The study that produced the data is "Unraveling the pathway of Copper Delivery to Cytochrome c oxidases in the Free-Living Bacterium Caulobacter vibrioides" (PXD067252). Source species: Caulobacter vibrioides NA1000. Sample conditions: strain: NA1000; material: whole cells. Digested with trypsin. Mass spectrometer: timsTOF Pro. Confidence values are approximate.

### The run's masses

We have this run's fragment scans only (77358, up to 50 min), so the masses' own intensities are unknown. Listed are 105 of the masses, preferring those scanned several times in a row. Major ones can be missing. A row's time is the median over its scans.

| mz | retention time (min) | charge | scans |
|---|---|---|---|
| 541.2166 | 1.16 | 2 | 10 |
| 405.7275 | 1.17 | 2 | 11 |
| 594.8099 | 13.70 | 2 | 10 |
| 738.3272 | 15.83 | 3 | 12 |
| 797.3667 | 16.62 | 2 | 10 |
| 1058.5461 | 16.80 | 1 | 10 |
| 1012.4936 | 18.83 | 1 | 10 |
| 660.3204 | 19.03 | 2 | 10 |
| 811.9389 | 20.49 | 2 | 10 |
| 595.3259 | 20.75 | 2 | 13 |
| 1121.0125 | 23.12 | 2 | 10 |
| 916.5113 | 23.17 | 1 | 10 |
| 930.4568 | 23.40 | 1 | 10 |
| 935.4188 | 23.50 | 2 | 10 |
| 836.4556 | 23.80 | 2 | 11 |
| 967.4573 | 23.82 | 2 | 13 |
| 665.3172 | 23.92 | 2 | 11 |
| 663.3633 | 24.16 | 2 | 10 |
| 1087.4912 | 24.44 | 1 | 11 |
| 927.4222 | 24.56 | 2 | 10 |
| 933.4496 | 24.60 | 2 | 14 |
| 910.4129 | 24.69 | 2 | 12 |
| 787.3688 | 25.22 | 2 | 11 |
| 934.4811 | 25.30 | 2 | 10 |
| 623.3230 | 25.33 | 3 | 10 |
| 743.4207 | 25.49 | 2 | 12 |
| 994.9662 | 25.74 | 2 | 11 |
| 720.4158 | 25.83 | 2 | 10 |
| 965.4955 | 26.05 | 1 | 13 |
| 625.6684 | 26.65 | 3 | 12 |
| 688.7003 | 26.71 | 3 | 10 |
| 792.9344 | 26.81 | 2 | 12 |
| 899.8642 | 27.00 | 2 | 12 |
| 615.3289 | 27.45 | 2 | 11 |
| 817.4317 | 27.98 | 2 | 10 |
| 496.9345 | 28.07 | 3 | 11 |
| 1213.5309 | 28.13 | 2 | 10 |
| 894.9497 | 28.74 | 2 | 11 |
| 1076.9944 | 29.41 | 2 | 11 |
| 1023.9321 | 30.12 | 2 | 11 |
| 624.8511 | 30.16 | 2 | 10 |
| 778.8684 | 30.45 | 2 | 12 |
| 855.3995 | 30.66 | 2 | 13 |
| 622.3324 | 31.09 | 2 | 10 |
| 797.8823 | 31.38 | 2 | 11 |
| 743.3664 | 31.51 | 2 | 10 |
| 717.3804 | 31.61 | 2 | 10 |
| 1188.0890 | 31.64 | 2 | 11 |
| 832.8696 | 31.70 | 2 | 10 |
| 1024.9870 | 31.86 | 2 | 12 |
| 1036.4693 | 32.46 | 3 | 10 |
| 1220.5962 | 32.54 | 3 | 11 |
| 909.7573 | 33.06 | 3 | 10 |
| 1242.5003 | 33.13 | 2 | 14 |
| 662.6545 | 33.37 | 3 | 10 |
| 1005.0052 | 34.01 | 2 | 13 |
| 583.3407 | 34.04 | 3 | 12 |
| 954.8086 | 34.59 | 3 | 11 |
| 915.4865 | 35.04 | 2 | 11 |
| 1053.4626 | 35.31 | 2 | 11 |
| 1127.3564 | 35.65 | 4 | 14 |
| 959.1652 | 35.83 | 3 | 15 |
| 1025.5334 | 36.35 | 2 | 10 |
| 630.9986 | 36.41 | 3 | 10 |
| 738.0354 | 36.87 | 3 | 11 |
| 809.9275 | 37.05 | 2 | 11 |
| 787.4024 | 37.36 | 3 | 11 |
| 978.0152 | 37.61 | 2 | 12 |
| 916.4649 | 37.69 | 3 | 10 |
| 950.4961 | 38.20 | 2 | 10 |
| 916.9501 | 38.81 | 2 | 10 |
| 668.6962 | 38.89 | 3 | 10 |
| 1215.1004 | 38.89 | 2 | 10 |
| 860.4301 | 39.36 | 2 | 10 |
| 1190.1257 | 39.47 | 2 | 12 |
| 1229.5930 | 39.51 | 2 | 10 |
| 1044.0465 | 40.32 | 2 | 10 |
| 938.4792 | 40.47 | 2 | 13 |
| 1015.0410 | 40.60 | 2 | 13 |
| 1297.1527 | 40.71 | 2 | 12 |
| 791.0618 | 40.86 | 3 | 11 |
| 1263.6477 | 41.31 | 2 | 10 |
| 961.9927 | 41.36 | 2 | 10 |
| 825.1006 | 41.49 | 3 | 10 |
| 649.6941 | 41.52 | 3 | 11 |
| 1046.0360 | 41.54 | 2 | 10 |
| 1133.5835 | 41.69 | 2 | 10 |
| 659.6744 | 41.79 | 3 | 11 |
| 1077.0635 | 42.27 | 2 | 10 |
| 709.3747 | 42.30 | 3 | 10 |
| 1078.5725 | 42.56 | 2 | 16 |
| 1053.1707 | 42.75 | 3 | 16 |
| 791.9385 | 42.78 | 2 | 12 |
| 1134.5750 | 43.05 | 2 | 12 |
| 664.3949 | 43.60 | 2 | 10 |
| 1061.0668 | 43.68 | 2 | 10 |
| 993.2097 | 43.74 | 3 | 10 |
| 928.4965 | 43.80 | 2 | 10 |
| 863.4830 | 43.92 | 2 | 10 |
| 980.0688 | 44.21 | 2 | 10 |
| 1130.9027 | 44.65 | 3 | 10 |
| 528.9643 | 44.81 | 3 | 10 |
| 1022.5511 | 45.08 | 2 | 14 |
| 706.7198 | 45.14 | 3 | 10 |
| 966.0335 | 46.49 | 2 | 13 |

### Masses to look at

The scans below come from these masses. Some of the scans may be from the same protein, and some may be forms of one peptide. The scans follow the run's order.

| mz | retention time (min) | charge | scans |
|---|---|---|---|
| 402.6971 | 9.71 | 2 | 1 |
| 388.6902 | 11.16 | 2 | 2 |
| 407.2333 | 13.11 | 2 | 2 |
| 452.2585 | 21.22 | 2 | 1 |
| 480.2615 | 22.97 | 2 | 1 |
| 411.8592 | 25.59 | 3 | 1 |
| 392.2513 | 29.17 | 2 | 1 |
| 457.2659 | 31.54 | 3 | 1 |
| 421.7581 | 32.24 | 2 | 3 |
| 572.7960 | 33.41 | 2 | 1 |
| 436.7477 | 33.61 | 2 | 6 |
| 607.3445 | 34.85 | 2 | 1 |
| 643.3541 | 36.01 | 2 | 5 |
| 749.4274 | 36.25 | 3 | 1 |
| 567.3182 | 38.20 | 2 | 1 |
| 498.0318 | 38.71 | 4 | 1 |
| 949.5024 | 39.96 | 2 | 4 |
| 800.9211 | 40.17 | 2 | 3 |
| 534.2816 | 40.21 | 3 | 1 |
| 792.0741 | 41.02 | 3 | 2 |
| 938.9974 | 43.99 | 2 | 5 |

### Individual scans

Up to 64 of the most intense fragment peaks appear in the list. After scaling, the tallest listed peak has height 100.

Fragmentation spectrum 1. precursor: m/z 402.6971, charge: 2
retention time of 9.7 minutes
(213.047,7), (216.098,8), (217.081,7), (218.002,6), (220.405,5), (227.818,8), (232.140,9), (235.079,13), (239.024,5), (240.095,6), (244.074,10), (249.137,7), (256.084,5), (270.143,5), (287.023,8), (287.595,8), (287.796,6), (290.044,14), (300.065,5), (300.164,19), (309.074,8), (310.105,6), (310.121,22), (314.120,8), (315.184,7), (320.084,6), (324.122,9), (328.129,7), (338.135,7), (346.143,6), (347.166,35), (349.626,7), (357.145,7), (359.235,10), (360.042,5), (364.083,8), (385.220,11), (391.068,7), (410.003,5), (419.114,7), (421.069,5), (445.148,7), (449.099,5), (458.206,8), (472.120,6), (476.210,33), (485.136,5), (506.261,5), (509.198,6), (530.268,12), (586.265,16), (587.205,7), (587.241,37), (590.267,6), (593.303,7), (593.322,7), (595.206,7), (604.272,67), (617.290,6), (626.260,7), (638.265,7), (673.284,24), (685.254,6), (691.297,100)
Putative peptide: LSQEDGR, probability 99%
Source protein: Glutathione synthetase (gshB, Q9ABS9)
Fragment matches:
216.098: int. SQ
232.140: y_2+
347.166: y_3+
458.206: y_4-H2O+
476.210: y_4+
586.265: y_5-H2O+
587.241: y_5-NH3+
604.272: y_5+
673.284: y_6-H2O+
691.297: y_6+

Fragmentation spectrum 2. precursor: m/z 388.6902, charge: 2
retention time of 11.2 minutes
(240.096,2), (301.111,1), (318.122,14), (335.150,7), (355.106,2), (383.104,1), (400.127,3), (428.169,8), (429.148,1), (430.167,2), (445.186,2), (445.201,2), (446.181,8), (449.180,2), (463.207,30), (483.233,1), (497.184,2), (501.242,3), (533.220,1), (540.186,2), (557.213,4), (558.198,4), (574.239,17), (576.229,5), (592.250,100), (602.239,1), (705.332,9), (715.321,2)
Putative peptide: AIEAGC(+57.02)R, probability 55%; else AIAEGC(+57.02)R, probability 20%
Fragment matches, taking the likeliest candidate:
318.122: y_2-NH3+
335.150: y_2+
445.201: y_4-H2O+
446.181: y_4-NH3+
463.207: y_4+
574.239: y_5-H2O+
592.250: y_5+
705.332: y_6+

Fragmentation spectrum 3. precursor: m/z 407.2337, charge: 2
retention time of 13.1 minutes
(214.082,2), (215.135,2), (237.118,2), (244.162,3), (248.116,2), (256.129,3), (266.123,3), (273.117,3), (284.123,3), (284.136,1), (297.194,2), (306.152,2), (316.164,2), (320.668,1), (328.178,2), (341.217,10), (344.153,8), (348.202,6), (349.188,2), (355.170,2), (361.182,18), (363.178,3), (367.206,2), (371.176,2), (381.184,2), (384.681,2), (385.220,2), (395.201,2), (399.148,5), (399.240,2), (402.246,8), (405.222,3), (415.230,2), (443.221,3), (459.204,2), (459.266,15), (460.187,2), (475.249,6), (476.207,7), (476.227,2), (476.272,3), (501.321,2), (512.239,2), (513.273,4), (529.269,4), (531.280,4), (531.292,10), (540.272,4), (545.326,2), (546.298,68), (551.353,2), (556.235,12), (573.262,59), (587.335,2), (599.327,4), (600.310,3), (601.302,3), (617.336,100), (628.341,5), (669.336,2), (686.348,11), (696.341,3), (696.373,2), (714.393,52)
Putative peptide: VPASGQVR, probability 99%
Source protein: Glutathione synthetase (gshB, Q9ABS9)
Fragment matches:
256.129: int. PAS
273.117: int. SGQ
349.188: y_7-NH3++
385.220: y_3-NH3+
402.246: y_3+
459.266: y_4+
529.269: y_5-NH3+
540.272: b_6+
546.298: y_5+
599.327: y_6-H2O+
600.310: y_6-NH3+
617.336: y_6+
696.373: y_7-H2O+
714.393: y_7+

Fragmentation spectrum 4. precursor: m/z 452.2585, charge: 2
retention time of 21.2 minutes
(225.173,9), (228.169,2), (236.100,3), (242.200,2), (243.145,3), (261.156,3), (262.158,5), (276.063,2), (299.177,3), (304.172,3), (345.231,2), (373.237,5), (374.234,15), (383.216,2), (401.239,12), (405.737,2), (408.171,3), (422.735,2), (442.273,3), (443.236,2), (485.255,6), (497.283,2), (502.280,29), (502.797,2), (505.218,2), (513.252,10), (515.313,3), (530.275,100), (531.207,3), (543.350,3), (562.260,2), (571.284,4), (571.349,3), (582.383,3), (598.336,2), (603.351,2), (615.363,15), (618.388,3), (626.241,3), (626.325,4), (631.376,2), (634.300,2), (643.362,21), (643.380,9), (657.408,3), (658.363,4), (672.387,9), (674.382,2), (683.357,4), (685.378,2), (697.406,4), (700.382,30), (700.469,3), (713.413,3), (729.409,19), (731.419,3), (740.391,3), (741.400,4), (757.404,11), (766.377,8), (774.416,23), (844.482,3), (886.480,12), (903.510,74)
Putative peptide: RLMEIGGK, probability 98%
Source protein: Porphobilinogen deaminase (hemC, B8GXG1)
Fragment matches:
242.200: a_2+
243.145: y_3-H2O+
261.156: y_3+
373.237: a_3+
401.239: b_3+
502.280: a_4+
513.252: b_4-NH3+
530.275: b_4+
615.363: a_5+
643.362: b_5+
672.387: a_6+
683.357: b_6-NH3+
700.382: b_6+
729.409: a_7+
757.404: b_7+
903.510: precursor+

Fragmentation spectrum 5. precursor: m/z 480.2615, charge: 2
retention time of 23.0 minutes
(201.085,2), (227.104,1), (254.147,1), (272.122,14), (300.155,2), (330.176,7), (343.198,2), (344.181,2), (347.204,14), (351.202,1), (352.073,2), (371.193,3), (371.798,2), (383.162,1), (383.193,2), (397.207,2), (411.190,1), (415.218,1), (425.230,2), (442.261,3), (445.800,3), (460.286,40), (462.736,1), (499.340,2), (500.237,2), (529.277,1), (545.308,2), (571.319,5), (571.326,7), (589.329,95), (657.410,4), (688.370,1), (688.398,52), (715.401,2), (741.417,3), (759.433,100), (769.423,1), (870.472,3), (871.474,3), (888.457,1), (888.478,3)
Putative peptide: AEAVELTAR, probability 99%
Source protein: Glutathione synthetase (gshB, Q9ABS9)
Fragment matches:
201.085: b_2+
272.122: b_3+
300.155: int. EAV
330.176: y_3-NH3+
343.198: a_4+
344.181: int. ELT
347.204: y_3+
371.193: b_4+
415.218: int. ELTA
460.286: y_4+
500.237: b_5+
571.319: y_5-H2O+
589.329: y_5+
688.398: y_6+
741.417: y_7-H2O+
759.433: y_7+
870.472: y_8-H2O+
888.478: y_8+

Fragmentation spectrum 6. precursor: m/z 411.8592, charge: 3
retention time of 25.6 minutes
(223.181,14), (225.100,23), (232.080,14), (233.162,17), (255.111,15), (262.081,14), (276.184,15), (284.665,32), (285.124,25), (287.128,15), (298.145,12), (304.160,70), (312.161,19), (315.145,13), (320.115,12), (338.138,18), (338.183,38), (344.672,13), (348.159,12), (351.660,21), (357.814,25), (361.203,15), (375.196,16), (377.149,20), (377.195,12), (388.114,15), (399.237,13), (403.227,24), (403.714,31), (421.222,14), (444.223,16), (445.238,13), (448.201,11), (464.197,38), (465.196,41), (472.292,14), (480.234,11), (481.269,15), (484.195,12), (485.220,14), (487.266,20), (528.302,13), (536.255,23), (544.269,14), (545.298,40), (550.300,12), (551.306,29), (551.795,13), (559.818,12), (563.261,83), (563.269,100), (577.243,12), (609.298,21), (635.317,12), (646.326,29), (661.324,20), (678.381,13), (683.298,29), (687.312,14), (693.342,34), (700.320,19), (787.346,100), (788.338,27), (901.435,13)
Putative peptide: DAFISHVC(+57.02)ER, probability 98%
Source protein: Porphobilinogen deaminase (hemC, B8GXG1)
Fragment matches:
304.160: y_2+
338.183: int. ISH
464.197: y_3+
484.195: int. SHVC(+57.02)
563.261: y_4+
683.298: y_5-NH3+
700.320: y_5+
787.346: y_6+

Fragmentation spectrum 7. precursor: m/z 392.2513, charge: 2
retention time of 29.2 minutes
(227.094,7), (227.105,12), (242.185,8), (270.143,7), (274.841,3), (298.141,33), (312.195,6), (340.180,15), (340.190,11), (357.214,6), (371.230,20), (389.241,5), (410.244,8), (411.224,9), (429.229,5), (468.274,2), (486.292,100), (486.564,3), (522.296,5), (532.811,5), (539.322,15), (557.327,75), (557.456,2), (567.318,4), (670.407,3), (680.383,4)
Putative peptide: IIAPELK, probability 99%
Source protein: Glutathione synthetase (gshB, Q9ABS9)
Fragment matches:
242.185: y_2-H2O+
298.141: int. APE
371.230: y_3-H2O+
389.241: y_3+
411.224: int. IAPE
468.274: y_4-H2O+
486.292: y_4+
539.322: y_5-H2O+
557.327: y_5+
670.407: y_6+

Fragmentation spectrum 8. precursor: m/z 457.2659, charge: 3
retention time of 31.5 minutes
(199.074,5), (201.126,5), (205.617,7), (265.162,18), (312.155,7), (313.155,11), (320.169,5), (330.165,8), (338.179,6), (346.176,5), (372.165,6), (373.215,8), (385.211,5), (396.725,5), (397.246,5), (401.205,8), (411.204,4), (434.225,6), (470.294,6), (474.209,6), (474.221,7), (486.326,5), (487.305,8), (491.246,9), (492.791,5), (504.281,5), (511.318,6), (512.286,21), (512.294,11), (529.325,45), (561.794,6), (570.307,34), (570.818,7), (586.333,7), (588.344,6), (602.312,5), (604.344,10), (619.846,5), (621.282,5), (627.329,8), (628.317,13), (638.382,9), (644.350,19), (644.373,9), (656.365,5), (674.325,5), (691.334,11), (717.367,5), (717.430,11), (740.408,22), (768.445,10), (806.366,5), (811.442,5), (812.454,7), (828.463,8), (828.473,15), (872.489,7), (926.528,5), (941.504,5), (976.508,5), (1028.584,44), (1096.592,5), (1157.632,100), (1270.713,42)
Putative peptide: VIESLALDPTRR, probability 99%
Source protein: Uncharacterized protein CC_0952 (CC_0952, Q45979)
Fragment matches:
201.126: int. SL
265.162: y_4++
312.155: int. IES-H2O
330.165: int. IES
401.205: int. ESLA
511.318: y_4-H2O+
512.294: y_4-NH3+
529.325: y_4+
570.307: y_10-H2O++
627.329: y_5-NH3+
644.350: y_5+
740.408: y_6-NH3+
811.442: y_7-NH3+
828.473: y_7+
1028.584: y_9+
1157.632: y_10+
1270.713: y_11+

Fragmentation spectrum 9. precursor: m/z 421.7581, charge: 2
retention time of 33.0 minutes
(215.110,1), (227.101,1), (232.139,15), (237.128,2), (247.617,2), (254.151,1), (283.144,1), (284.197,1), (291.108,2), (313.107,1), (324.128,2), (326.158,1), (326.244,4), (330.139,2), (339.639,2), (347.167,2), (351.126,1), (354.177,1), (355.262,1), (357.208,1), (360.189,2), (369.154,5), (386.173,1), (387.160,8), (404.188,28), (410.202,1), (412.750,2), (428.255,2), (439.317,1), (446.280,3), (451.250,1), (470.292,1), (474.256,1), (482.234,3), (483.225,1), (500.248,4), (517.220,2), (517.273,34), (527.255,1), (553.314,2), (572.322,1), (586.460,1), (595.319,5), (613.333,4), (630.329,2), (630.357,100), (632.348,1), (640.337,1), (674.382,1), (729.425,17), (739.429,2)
Putative peptide: LVLLGDGR, probability 99%
Source protein: Uncharacterized protein CC_0952 (CC_0952, Q45979)
Fragment matches:
232.139: y_2+
284.197: int. LLG
326.244: b_3+
330.139: y_3-NH3+
347.167: y_3+
387.160: y_4-NH3+
404.188: y_4+
412.750: precursor-H2O++
500.248: y_5-NH3+
517.273: y_5+
613.333: y_6-NH3+
630.357: y_6+
729.425: y_7+

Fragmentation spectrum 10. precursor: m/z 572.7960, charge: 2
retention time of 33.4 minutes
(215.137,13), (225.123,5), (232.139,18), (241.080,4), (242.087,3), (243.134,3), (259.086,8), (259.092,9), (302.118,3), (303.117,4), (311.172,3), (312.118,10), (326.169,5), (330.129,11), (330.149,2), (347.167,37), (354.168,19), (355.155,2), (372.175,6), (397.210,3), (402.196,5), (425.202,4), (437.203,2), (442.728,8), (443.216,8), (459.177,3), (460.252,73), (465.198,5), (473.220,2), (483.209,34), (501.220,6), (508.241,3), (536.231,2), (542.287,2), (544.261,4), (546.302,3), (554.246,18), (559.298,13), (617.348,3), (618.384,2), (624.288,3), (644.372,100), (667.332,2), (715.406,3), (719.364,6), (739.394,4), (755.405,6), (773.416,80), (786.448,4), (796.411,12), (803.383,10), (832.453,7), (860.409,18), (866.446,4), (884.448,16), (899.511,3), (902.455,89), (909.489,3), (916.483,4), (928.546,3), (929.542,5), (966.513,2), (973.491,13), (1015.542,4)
Putative peptide: EIEEALLDGR, probability 99%
Source protein: Porphobilinogen deaminase (hemC, B8GXG1)
Fragment matches:
215.137: a_2+
225.123: b_2-H2O+
232.139: y_2+
241.080: int. EE-H2O
243.134: b_2+
259.092: int. EE
312.118: int. EEA-H2O
330.129: int. EEA
347.167: y_3+
354.168: b_3-H2O+
372.175: b_3+
442.728: y_8-H2O++
443.216: y_8-NH3++
460.252: y_4+
483.209: b_4-H2O+
501.220: b_4+
554.246: b_5-H2O+
644.372: y_6+
667.332: b_6-H2O+
755.405: y_7-H2O+
773.416: y_7+
884.448: y_8-H2O+
902.455: y_8+
1015.542: y_9+

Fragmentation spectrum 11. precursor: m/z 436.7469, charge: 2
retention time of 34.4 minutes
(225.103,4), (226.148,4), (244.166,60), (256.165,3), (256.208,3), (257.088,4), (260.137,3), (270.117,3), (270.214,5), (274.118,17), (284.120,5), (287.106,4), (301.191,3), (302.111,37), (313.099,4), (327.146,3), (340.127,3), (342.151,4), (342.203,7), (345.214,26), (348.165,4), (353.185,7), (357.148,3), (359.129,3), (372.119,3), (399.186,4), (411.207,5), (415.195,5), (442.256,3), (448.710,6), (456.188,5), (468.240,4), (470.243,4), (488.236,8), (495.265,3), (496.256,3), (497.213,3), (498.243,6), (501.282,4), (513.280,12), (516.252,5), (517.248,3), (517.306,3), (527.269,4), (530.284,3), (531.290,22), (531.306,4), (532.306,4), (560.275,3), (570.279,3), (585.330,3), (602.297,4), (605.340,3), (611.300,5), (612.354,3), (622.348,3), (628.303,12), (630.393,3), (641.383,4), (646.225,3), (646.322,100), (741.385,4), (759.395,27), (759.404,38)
Putative peptide: LLDWTPK, probability 99%
Source protein: Uncharacterized protein CC_0952 (CC_0952, Q45979)
Fragment matches:
244.166: y_2+
342.203: b_3+
345.214: y_3+
415.195: int. LDW
513.280: y_4-H2O+
531.290: y_4+
646.322: y_5+
759.404: y_6+

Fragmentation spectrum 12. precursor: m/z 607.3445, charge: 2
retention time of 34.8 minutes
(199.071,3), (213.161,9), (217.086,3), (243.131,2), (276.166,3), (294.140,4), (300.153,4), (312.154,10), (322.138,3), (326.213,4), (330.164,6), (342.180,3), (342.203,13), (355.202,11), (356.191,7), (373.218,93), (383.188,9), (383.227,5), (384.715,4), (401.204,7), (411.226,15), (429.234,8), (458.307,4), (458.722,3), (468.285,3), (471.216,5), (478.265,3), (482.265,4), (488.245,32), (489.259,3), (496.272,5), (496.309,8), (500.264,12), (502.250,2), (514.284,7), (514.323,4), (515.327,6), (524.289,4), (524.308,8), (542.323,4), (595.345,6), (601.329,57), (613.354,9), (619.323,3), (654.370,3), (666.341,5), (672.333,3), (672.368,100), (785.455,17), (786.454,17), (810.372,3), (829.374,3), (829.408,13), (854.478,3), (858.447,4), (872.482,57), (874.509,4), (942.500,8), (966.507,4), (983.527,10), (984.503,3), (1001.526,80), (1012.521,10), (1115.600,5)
Against scan 8, this peptide measures about 156.10 Da lighter. Shifted by that mass: scan 8's y_4+ to 373.218 (y_3+ here), y_5+ to 488.245 (y_4+ here), y_7+ to 672.368 (y_6+ here), y_9+ to 872.482 (y_8+ here), y_10+ to 1001.526 (y_9+ here).
Putative peptide: VIESLALDPTR, probability 99%
Source protein: Uncharacterized protein CC_0952 (CC_0952, Q45979)
Fragment matches:
213.161: b_2+
276.166: y_2+
300.153: int. ALD
312.154: int. IES-H2O
330.164: int. IES
342.203: b_3+
356.191: y_3-NH3+
373.218: y_3+
384.715: y_7-NH3++
401.204: int. ESLA
411.226: b_4-H2O+
429.234: b_4+
471.216: y_4-NH3+
488.245: y_4+
514.323: a_5+
524.308: b_5-H2O+
542.323: b_5+
595.345: b_6-H2O+
601.329: y_5+
613.354: b_6+
672.368: y_6+
785.455: y_7+
786.454: y_7+ isotope
854.478: y_8-H2O+
872.482: y_8+
984.503: y_9-NH3+
1001.526: y_9+

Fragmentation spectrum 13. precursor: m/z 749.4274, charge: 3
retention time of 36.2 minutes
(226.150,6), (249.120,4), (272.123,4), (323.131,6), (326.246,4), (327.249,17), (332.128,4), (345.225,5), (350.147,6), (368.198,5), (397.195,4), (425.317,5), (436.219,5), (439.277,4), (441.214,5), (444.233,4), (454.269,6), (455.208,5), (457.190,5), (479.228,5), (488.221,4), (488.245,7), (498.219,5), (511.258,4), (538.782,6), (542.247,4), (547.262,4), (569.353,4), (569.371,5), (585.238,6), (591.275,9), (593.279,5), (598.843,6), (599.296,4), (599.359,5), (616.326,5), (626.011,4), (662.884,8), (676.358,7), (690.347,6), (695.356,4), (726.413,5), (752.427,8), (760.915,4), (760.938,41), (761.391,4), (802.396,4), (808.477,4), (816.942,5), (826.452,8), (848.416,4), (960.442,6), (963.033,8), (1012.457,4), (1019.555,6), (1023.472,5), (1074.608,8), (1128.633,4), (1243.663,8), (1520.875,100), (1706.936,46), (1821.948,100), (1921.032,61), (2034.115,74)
Putative peptide: VLLVDGEPVGAINRVPASGQVR, probability 90%
Source protein: Glutathione synthetase (gshB, Q9ABS9)
Fragment matches:
272.123: int. VDG
326.246: b_3+
425.317: b_4+
441.214: int. PASGQ
598.843: y_11++
662.884: y_13++
726.413: b_7+
752.427: y_15-NH3++
760.938: y_15++
816.942: y_16-NH3++
1520.875: y_15+
1706.936: y_17+
1821.948: y_18+
1921.032: y_19+
2034.115: y_20+

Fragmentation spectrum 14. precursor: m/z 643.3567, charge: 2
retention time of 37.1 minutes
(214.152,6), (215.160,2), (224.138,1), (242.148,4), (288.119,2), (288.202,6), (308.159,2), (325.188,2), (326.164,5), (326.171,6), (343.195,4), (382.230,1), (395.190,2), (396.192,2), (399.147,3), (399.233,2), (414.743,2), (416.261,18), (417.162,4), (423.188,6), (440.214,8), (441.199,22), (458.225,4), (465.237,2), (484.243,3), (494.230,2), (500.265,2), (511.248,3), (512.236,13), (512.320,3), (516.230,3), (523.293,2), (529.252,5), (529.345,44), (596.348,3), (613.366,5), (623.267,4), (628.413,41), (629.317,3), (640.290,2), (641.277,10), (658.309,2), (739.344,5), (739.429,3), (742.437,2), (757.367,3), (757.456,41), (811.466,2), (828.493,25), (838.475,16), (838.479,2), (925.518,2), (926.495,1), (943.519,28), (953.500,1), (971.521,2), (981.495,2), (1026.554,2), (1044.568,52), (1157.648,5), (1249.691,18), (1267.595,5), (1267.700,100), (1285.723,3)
Putative peptide: unassigned

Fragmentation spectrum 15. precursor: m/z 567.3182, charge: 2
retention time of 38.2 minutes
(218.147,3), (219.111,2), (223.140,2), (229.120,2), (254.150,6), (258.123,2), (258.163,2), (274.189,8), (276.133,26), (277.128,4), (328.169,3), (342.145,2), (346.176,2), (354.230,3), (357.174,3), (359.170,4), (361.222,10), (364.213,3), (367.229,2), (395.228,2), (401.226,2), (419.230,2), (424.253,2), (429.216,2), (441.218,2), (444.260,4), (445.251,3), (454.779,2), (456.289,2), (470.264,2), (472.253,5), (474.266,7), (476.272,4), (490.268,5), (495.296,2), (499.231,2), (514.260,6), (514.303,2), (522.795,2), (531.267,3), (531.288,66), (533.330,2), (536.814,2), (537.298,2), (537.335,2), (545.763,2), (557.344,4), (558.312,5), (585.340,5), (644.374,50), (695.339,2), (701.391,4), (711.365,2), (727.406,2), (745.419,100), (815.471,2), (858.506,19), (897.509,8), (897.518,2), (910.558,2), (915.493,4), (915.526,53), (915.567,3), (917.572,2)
Putative peptide: AFGLTLGAEVR, probability 99%
Source protein: Porphobilinogen deaminase (hemC, B8GXG1)
Fragment matches:
219.111: b_2+
229.120: int. EV
258.123: b_3-H2O+
274.189: y_2+
276.133: b_3+
357.174: int. GAEV
364.213: y_7-H2O++
419.230: int. FGLT
472.253: b_5-H2O+
474.266: y_4+
490.268: b_5+
514.260: y_5-NH3+
522.795: y_10-H2O++
531.288: y_5+
558.312: precursor-H2O++
585.340: b_6-H2O+
644.374: y_6+
727.406: y_7-H2O+
745.419: y_7+
858.506: y_8+
897.518: y_9-H2O+
915.526: y_9+

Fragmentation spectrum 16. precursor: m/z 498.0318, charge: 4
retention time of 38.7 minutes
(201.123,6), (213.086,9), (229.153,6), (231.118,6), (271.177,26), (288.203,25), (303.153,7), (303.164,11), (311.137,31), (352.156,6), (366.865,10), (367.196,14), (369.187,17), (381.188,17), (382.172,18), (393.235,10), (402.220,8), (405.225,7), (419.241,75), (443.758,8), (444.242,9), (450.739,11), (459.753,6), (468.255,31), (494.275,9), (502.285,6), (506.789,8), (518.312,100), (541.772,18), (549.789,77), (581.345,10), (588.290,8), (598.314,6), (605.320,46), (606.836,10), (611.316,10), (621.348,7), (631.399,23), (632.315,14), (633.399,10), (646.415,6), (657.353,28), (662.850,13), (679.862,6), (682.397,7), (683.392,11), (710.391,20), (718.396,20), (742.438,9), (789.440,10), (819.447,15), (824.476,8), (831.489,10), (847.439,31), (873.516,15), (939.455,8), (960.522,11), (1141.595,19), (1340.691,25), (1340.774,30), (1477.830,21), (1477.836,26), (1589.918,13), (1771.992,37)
Putative peptide: QAQALHVRPDLEIVMLR, probability 99%
Source protein: Porphobilinogen deaminase (hemC, B8GXG1)
Fragment matches:
213.086: int. PD
231.118: int. VM
271.177: y_2-NH3+
288.203: y_2+
311.137: b_3-NH3+
369.187: int. RPD
381.188: b_4-H2O+
382.172: b_4-NH3+
393.235: int. HVR
402.220: y_3-NH3+
419.241: y_3+
443.758: b_8-H2O++
444.242: b_8-NH3++
468.255: int. VRPD
494.275: b_5-H2O+
518.312: y_4+
549.789: b_10-H2O++
606.836: b_11-NH3++
621.348: y_10++
631.399: y_5+
632.315: b_6-NH3+
679.862: b_12++
742.438: y_6-H2O+
831.489: y_14++
873.516: y_7+
1340.691: b_12-H2O+
1340.774: y_11+
1477.830: y_12+
1771.992: y_15-H2O+

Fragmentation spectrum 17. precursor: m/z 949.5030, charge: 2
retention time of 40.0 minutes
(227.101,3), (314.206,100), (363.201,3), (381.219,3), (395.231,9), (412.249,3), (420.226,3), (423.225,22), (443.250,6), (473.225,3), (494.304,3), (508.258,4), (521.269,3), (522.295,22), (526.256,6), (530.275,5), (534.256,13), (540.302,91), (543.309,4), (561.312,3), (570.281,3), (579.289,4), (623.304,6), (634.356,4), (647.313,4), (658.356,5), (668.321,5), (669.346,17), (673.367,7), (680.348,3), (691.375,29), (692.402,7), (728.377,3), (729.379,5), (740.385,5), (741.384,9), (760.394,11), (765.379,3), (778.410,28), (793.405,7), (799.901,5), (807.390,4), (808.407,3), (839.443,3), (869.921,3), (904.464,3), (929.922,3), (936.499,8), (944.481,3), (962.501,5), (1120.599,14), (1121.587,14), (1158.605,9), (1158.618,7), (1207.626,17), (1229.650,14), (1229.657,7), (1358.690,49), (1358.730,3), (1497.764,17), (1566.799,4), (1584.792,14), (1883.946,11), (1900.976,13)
Putative peptide: GPPPASALSPSPVAEPEPVV, probability 99%
Source protein: Uncharacterized protein CC_0952 (CC_0952, Q45979)
Fragment matches:
227.101: int. EP
314.206: y_3+
363.201: int. PPPA
420.226: b_5+
423.225: int. PEPV
443.250: y_4+
521.269: int. PPPASA
522.295: y_5-H2O+
540.302: y_5+
623.304: int. PVAEPE
669.346: y_6+
673.367: b_8-H2O+
691.375: b_8+
740.385: y_7+
760.394: b_9-H2O+
778.410: b_9+
839.443: y_8+
936.499: y_9+
944.481: b_11-H2O+
962.501: b_11+
1120.599: y_11+
1158.618: b_13+
1207.626: y_12+
1229.650: b_14+
1358.690: b_15+
1566.799: b_17-H2O+
1584.792: b_17+

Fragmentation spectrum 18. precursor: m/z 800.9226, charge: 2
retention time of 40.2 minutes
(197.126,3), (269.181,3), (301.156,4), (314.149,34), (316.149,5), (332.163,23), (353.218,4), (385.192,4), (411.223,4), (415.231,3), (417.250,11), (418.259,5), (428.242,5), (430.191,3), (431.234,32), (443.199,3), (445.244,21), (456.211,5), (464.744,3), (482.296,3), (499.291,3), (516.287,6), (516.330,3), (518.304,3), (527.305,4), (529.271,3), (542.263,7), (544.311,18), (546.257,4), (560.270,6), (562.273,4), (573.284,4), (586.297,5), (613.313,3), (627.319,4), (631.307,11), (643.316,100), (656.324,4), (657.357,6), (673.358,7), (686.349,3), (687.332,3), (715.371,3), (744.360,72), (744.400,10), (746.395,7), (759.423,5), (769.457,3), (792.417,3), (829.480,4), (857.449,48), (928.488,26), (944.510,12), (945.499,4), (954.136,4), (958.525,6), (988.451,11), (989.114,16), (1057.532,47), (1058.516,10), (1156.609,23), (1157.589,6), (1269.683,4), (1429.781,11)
Putative peptide: LSMIVEALTPDGAQR, probability 99%
Source protein: Porphobilinogen deaminase (hemC, B8GXG1)
Fragment matches:
314.149: b_3-H2O+
332.163: b_3+
417.250: a_4+
431.234: y_4+
445.244: b_4+
464.744: y_9++
529.271: y_10++
544.311: b_5+
546.257: y_5+
643.316: y_6+
673.358: b_6+
744.360: y_7+
744.400: b_7+
792.417: precursor-NH3++
857.449: y_8+
928.488: y_9+
958.525: b_9+
1057.532: y_10+
1156.609: y_11+
1269.683: y_12+

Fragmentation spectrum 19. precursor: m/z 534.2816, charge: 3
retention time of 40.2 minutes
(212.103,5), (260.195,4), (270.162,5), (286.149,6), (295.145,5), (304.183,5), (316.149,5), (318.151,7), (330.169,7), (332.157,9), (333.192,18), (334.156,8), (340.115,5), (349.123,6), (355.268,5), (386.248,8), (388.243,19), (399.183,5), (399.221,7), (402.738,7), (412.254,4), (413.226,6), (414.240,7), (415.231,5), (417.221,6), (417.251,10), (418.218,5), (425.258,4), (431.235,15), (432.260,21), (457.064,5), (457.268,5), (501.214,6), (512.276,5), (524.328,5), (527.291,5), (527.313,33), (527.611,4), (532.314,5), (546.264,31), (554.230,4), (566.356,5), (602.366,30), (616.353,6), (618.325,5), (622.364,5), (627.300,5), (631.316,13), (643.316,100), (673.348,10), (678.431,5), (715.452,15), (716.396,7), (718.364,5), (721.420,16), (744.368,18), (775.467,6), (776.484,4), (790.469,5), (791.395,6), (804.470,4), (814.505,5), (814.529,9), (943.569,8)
Same neutral mass as scan 18, in a different charge state and at about the same time. Shared peaks include that scan's b_3+, b_6+, y_4+, y_5+, y_6+ and y_7+.
Putative peptide: LSMIVEALTPDGAQR, probability 90%
Source protein: Porphobilinogen deaminase (hemC, B8GXG1)
Fragment matches:
286.149: y_2-NH3+
332.157: b_3+
413.226: y_4-H2O+
431.235: y_4+
546.264: y_5+
643.316: y_6+
673.348: b_6+
744.368: y_7+

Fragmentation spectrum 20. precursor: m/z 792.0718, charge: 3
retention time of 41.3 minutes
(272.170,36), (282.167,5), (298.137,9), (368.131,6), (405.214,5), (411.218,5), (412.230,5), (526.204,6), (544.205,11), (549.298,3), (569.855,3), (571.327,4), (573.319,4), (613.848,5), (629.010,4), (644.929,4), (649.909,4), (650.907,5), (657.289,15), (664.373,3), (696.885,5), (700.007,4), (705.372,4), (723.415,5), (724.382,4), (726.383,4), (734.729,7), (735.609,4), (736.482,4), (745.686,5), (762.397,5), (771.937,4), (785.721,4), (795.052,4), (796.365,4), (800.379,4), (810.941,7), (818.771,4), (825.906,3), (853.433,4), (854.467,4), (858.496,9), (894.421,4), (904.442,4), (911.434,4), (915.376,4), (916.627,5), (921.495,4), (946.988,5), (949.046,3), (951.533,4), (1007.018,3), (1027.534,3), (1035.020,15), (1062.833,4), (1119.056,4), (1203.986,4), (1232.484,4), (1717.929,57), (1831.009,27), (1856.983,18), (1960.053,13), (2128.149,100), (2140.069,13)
Putative peptide: DMPAELPPGLVLAATPEREDPR, probability 90%
Source protein: Porphobilinogen deaminase (hemC, B8GXG1)
Fragment matches:
272.170: y_2+
526.204: b_5-H2O+
544.205: b_5+
657.289: b_6+
810.941: y_15++
1717.929: y_16+
1831.009: y_17+
1960.053: y_18+
2128.149: y_20+

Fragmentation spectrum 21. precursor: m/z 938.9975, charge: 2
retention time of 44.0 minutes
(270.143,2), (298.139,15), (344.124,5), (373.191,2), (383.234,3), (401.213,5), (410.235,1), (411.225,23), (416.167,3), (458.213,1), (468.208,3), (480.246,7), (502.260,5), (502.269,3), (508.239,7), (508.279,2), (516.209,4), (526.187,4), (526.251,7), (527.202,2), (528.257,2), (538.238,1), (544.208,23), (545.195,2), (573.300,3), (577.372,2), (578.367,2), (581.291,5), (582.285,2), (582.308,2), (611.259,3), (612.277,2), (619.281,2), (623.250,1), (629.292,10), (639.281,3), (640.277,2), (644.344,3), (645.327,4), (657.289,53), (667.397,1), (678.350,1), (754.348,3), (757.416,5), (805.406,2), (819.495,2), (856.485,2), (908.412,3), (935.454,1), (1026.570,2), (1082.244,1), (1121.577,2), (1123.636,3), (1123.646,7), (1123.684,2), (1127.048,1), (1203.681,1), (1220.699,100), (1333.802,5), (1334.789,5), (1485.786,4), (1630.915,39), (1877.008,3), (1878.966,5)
Relative to scan 20, the neutral mass is about 497.21 Da lighter. Shared peaks include scan 20's b_5+ and b_6+. Moved by the same mass: scan 20's y_16+ to 1220.699 (y_12+ here), y_17+ to 1333.802 (y_13+ here), y_20+ to 1630.915 (y_16+ here).
Putative peptide: DMPAELPPGLVLAATPER, probability 99%
Source protein: Porphobilinogen deaminase (hemC, B8GXG1)
Fragment matches:
270.143: int. ATP
298.139: int. PAE
344.124: b_3+
401.213: y_3+
411.225: int. PAEL
502.260: y_4+
508.279: int. PAELP
516.209: a_5+
526.187: b_5-H2O+
544.208: b_5+
573.300: y_5+
577.372: int. PPGLVL
629.292: a_6+
639.281: b_6-H2O+
644.344: y_6+
657.289: b_6+
667.397: y_13++
754.348: b_7+
757.416: y_7+
856.485: y_8+
908.412: b_9+
1123.646: y_11+
1203.681: y_12-NH3+
1220.699: y_12+
1333.802: y_13+
1630.915: y_16+

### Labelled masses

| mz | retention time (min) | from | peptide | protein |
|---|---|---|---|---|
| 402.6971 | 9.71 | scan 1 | LSQEDGR | gshB |
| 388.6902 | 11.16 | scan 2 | AIEAGC(+57.02)R (uncertain) | - |
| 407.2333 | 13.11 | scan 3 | VPASGQVR | gshB |
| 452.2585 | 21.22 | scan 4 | RLMEIGGK | hemC |
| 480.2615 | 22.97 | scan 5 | AEAVELTAR | gshB |
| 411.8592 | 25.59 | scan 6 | DAFISHVC(+57.02)ER | hemC |
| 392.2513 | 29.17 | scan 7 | IIAPELK | gshB |
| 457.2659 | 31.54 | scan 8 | VIESLALDPTRR | CC_0952 |
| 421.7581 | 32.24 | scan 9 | LVLLGDGR | CC_0952 |
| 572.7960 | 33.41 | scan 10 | EIEEALLDGR | hemC |
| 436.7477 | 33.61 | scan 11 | LLDWTPK | CC_0952 |
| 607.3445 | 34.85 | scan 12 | VIESLALDPTR | CC_0952 |
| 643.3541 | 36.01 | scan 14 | unlabelled | - |
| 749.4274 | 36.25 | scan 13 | VLLVDGEPVGAINRVPASGQVR | gshB |
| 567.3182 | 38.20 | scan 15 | AFGLTLGAEVR | hemC |
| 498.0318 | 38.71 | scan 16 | QAQALHVRPDLEIVMLR | hemC |
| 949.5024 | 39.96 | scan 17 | GPPPASALSPSPVAEPEPVV | CC_0952 |
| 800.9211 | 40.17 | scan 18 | LSMIVEALTPDGAQR | hemC |
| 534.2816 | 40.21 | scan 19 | LSMIVEALTPDGAQR | hemC |
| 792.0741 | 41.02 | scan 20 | DMPAELPPGLVLAATPEREDPR | hemC |
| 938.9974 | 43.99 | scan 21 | DMPAELPPGLVLAATPER | hemC |

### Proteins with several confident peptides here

- Scans 1, 3, 5, 7 and 13: 5 peptides of Glutathione synthetase (gshB, Q9ABS9). These scans cover residues 44-50, 212-233, 242-250 and 257-263 of its 317 residues.
- Scans 4, 6, 10, 15, 16, 18, 19, 20 and 21: 8 peptides of Porphobilinogen deaminase (hemC, B8GXG1). These scans cover residues 63-70, 76-85, 95-126, 144-160, 267-281 and 301-311 of its 322 residues.
- Scans 8, 9, 11, 12 and 17: 5 peptides of Uncharacterized protein CC_0952 (CC_0952, Q45979). These scans cover residues 49-60 and 72-106 of its 106 residues.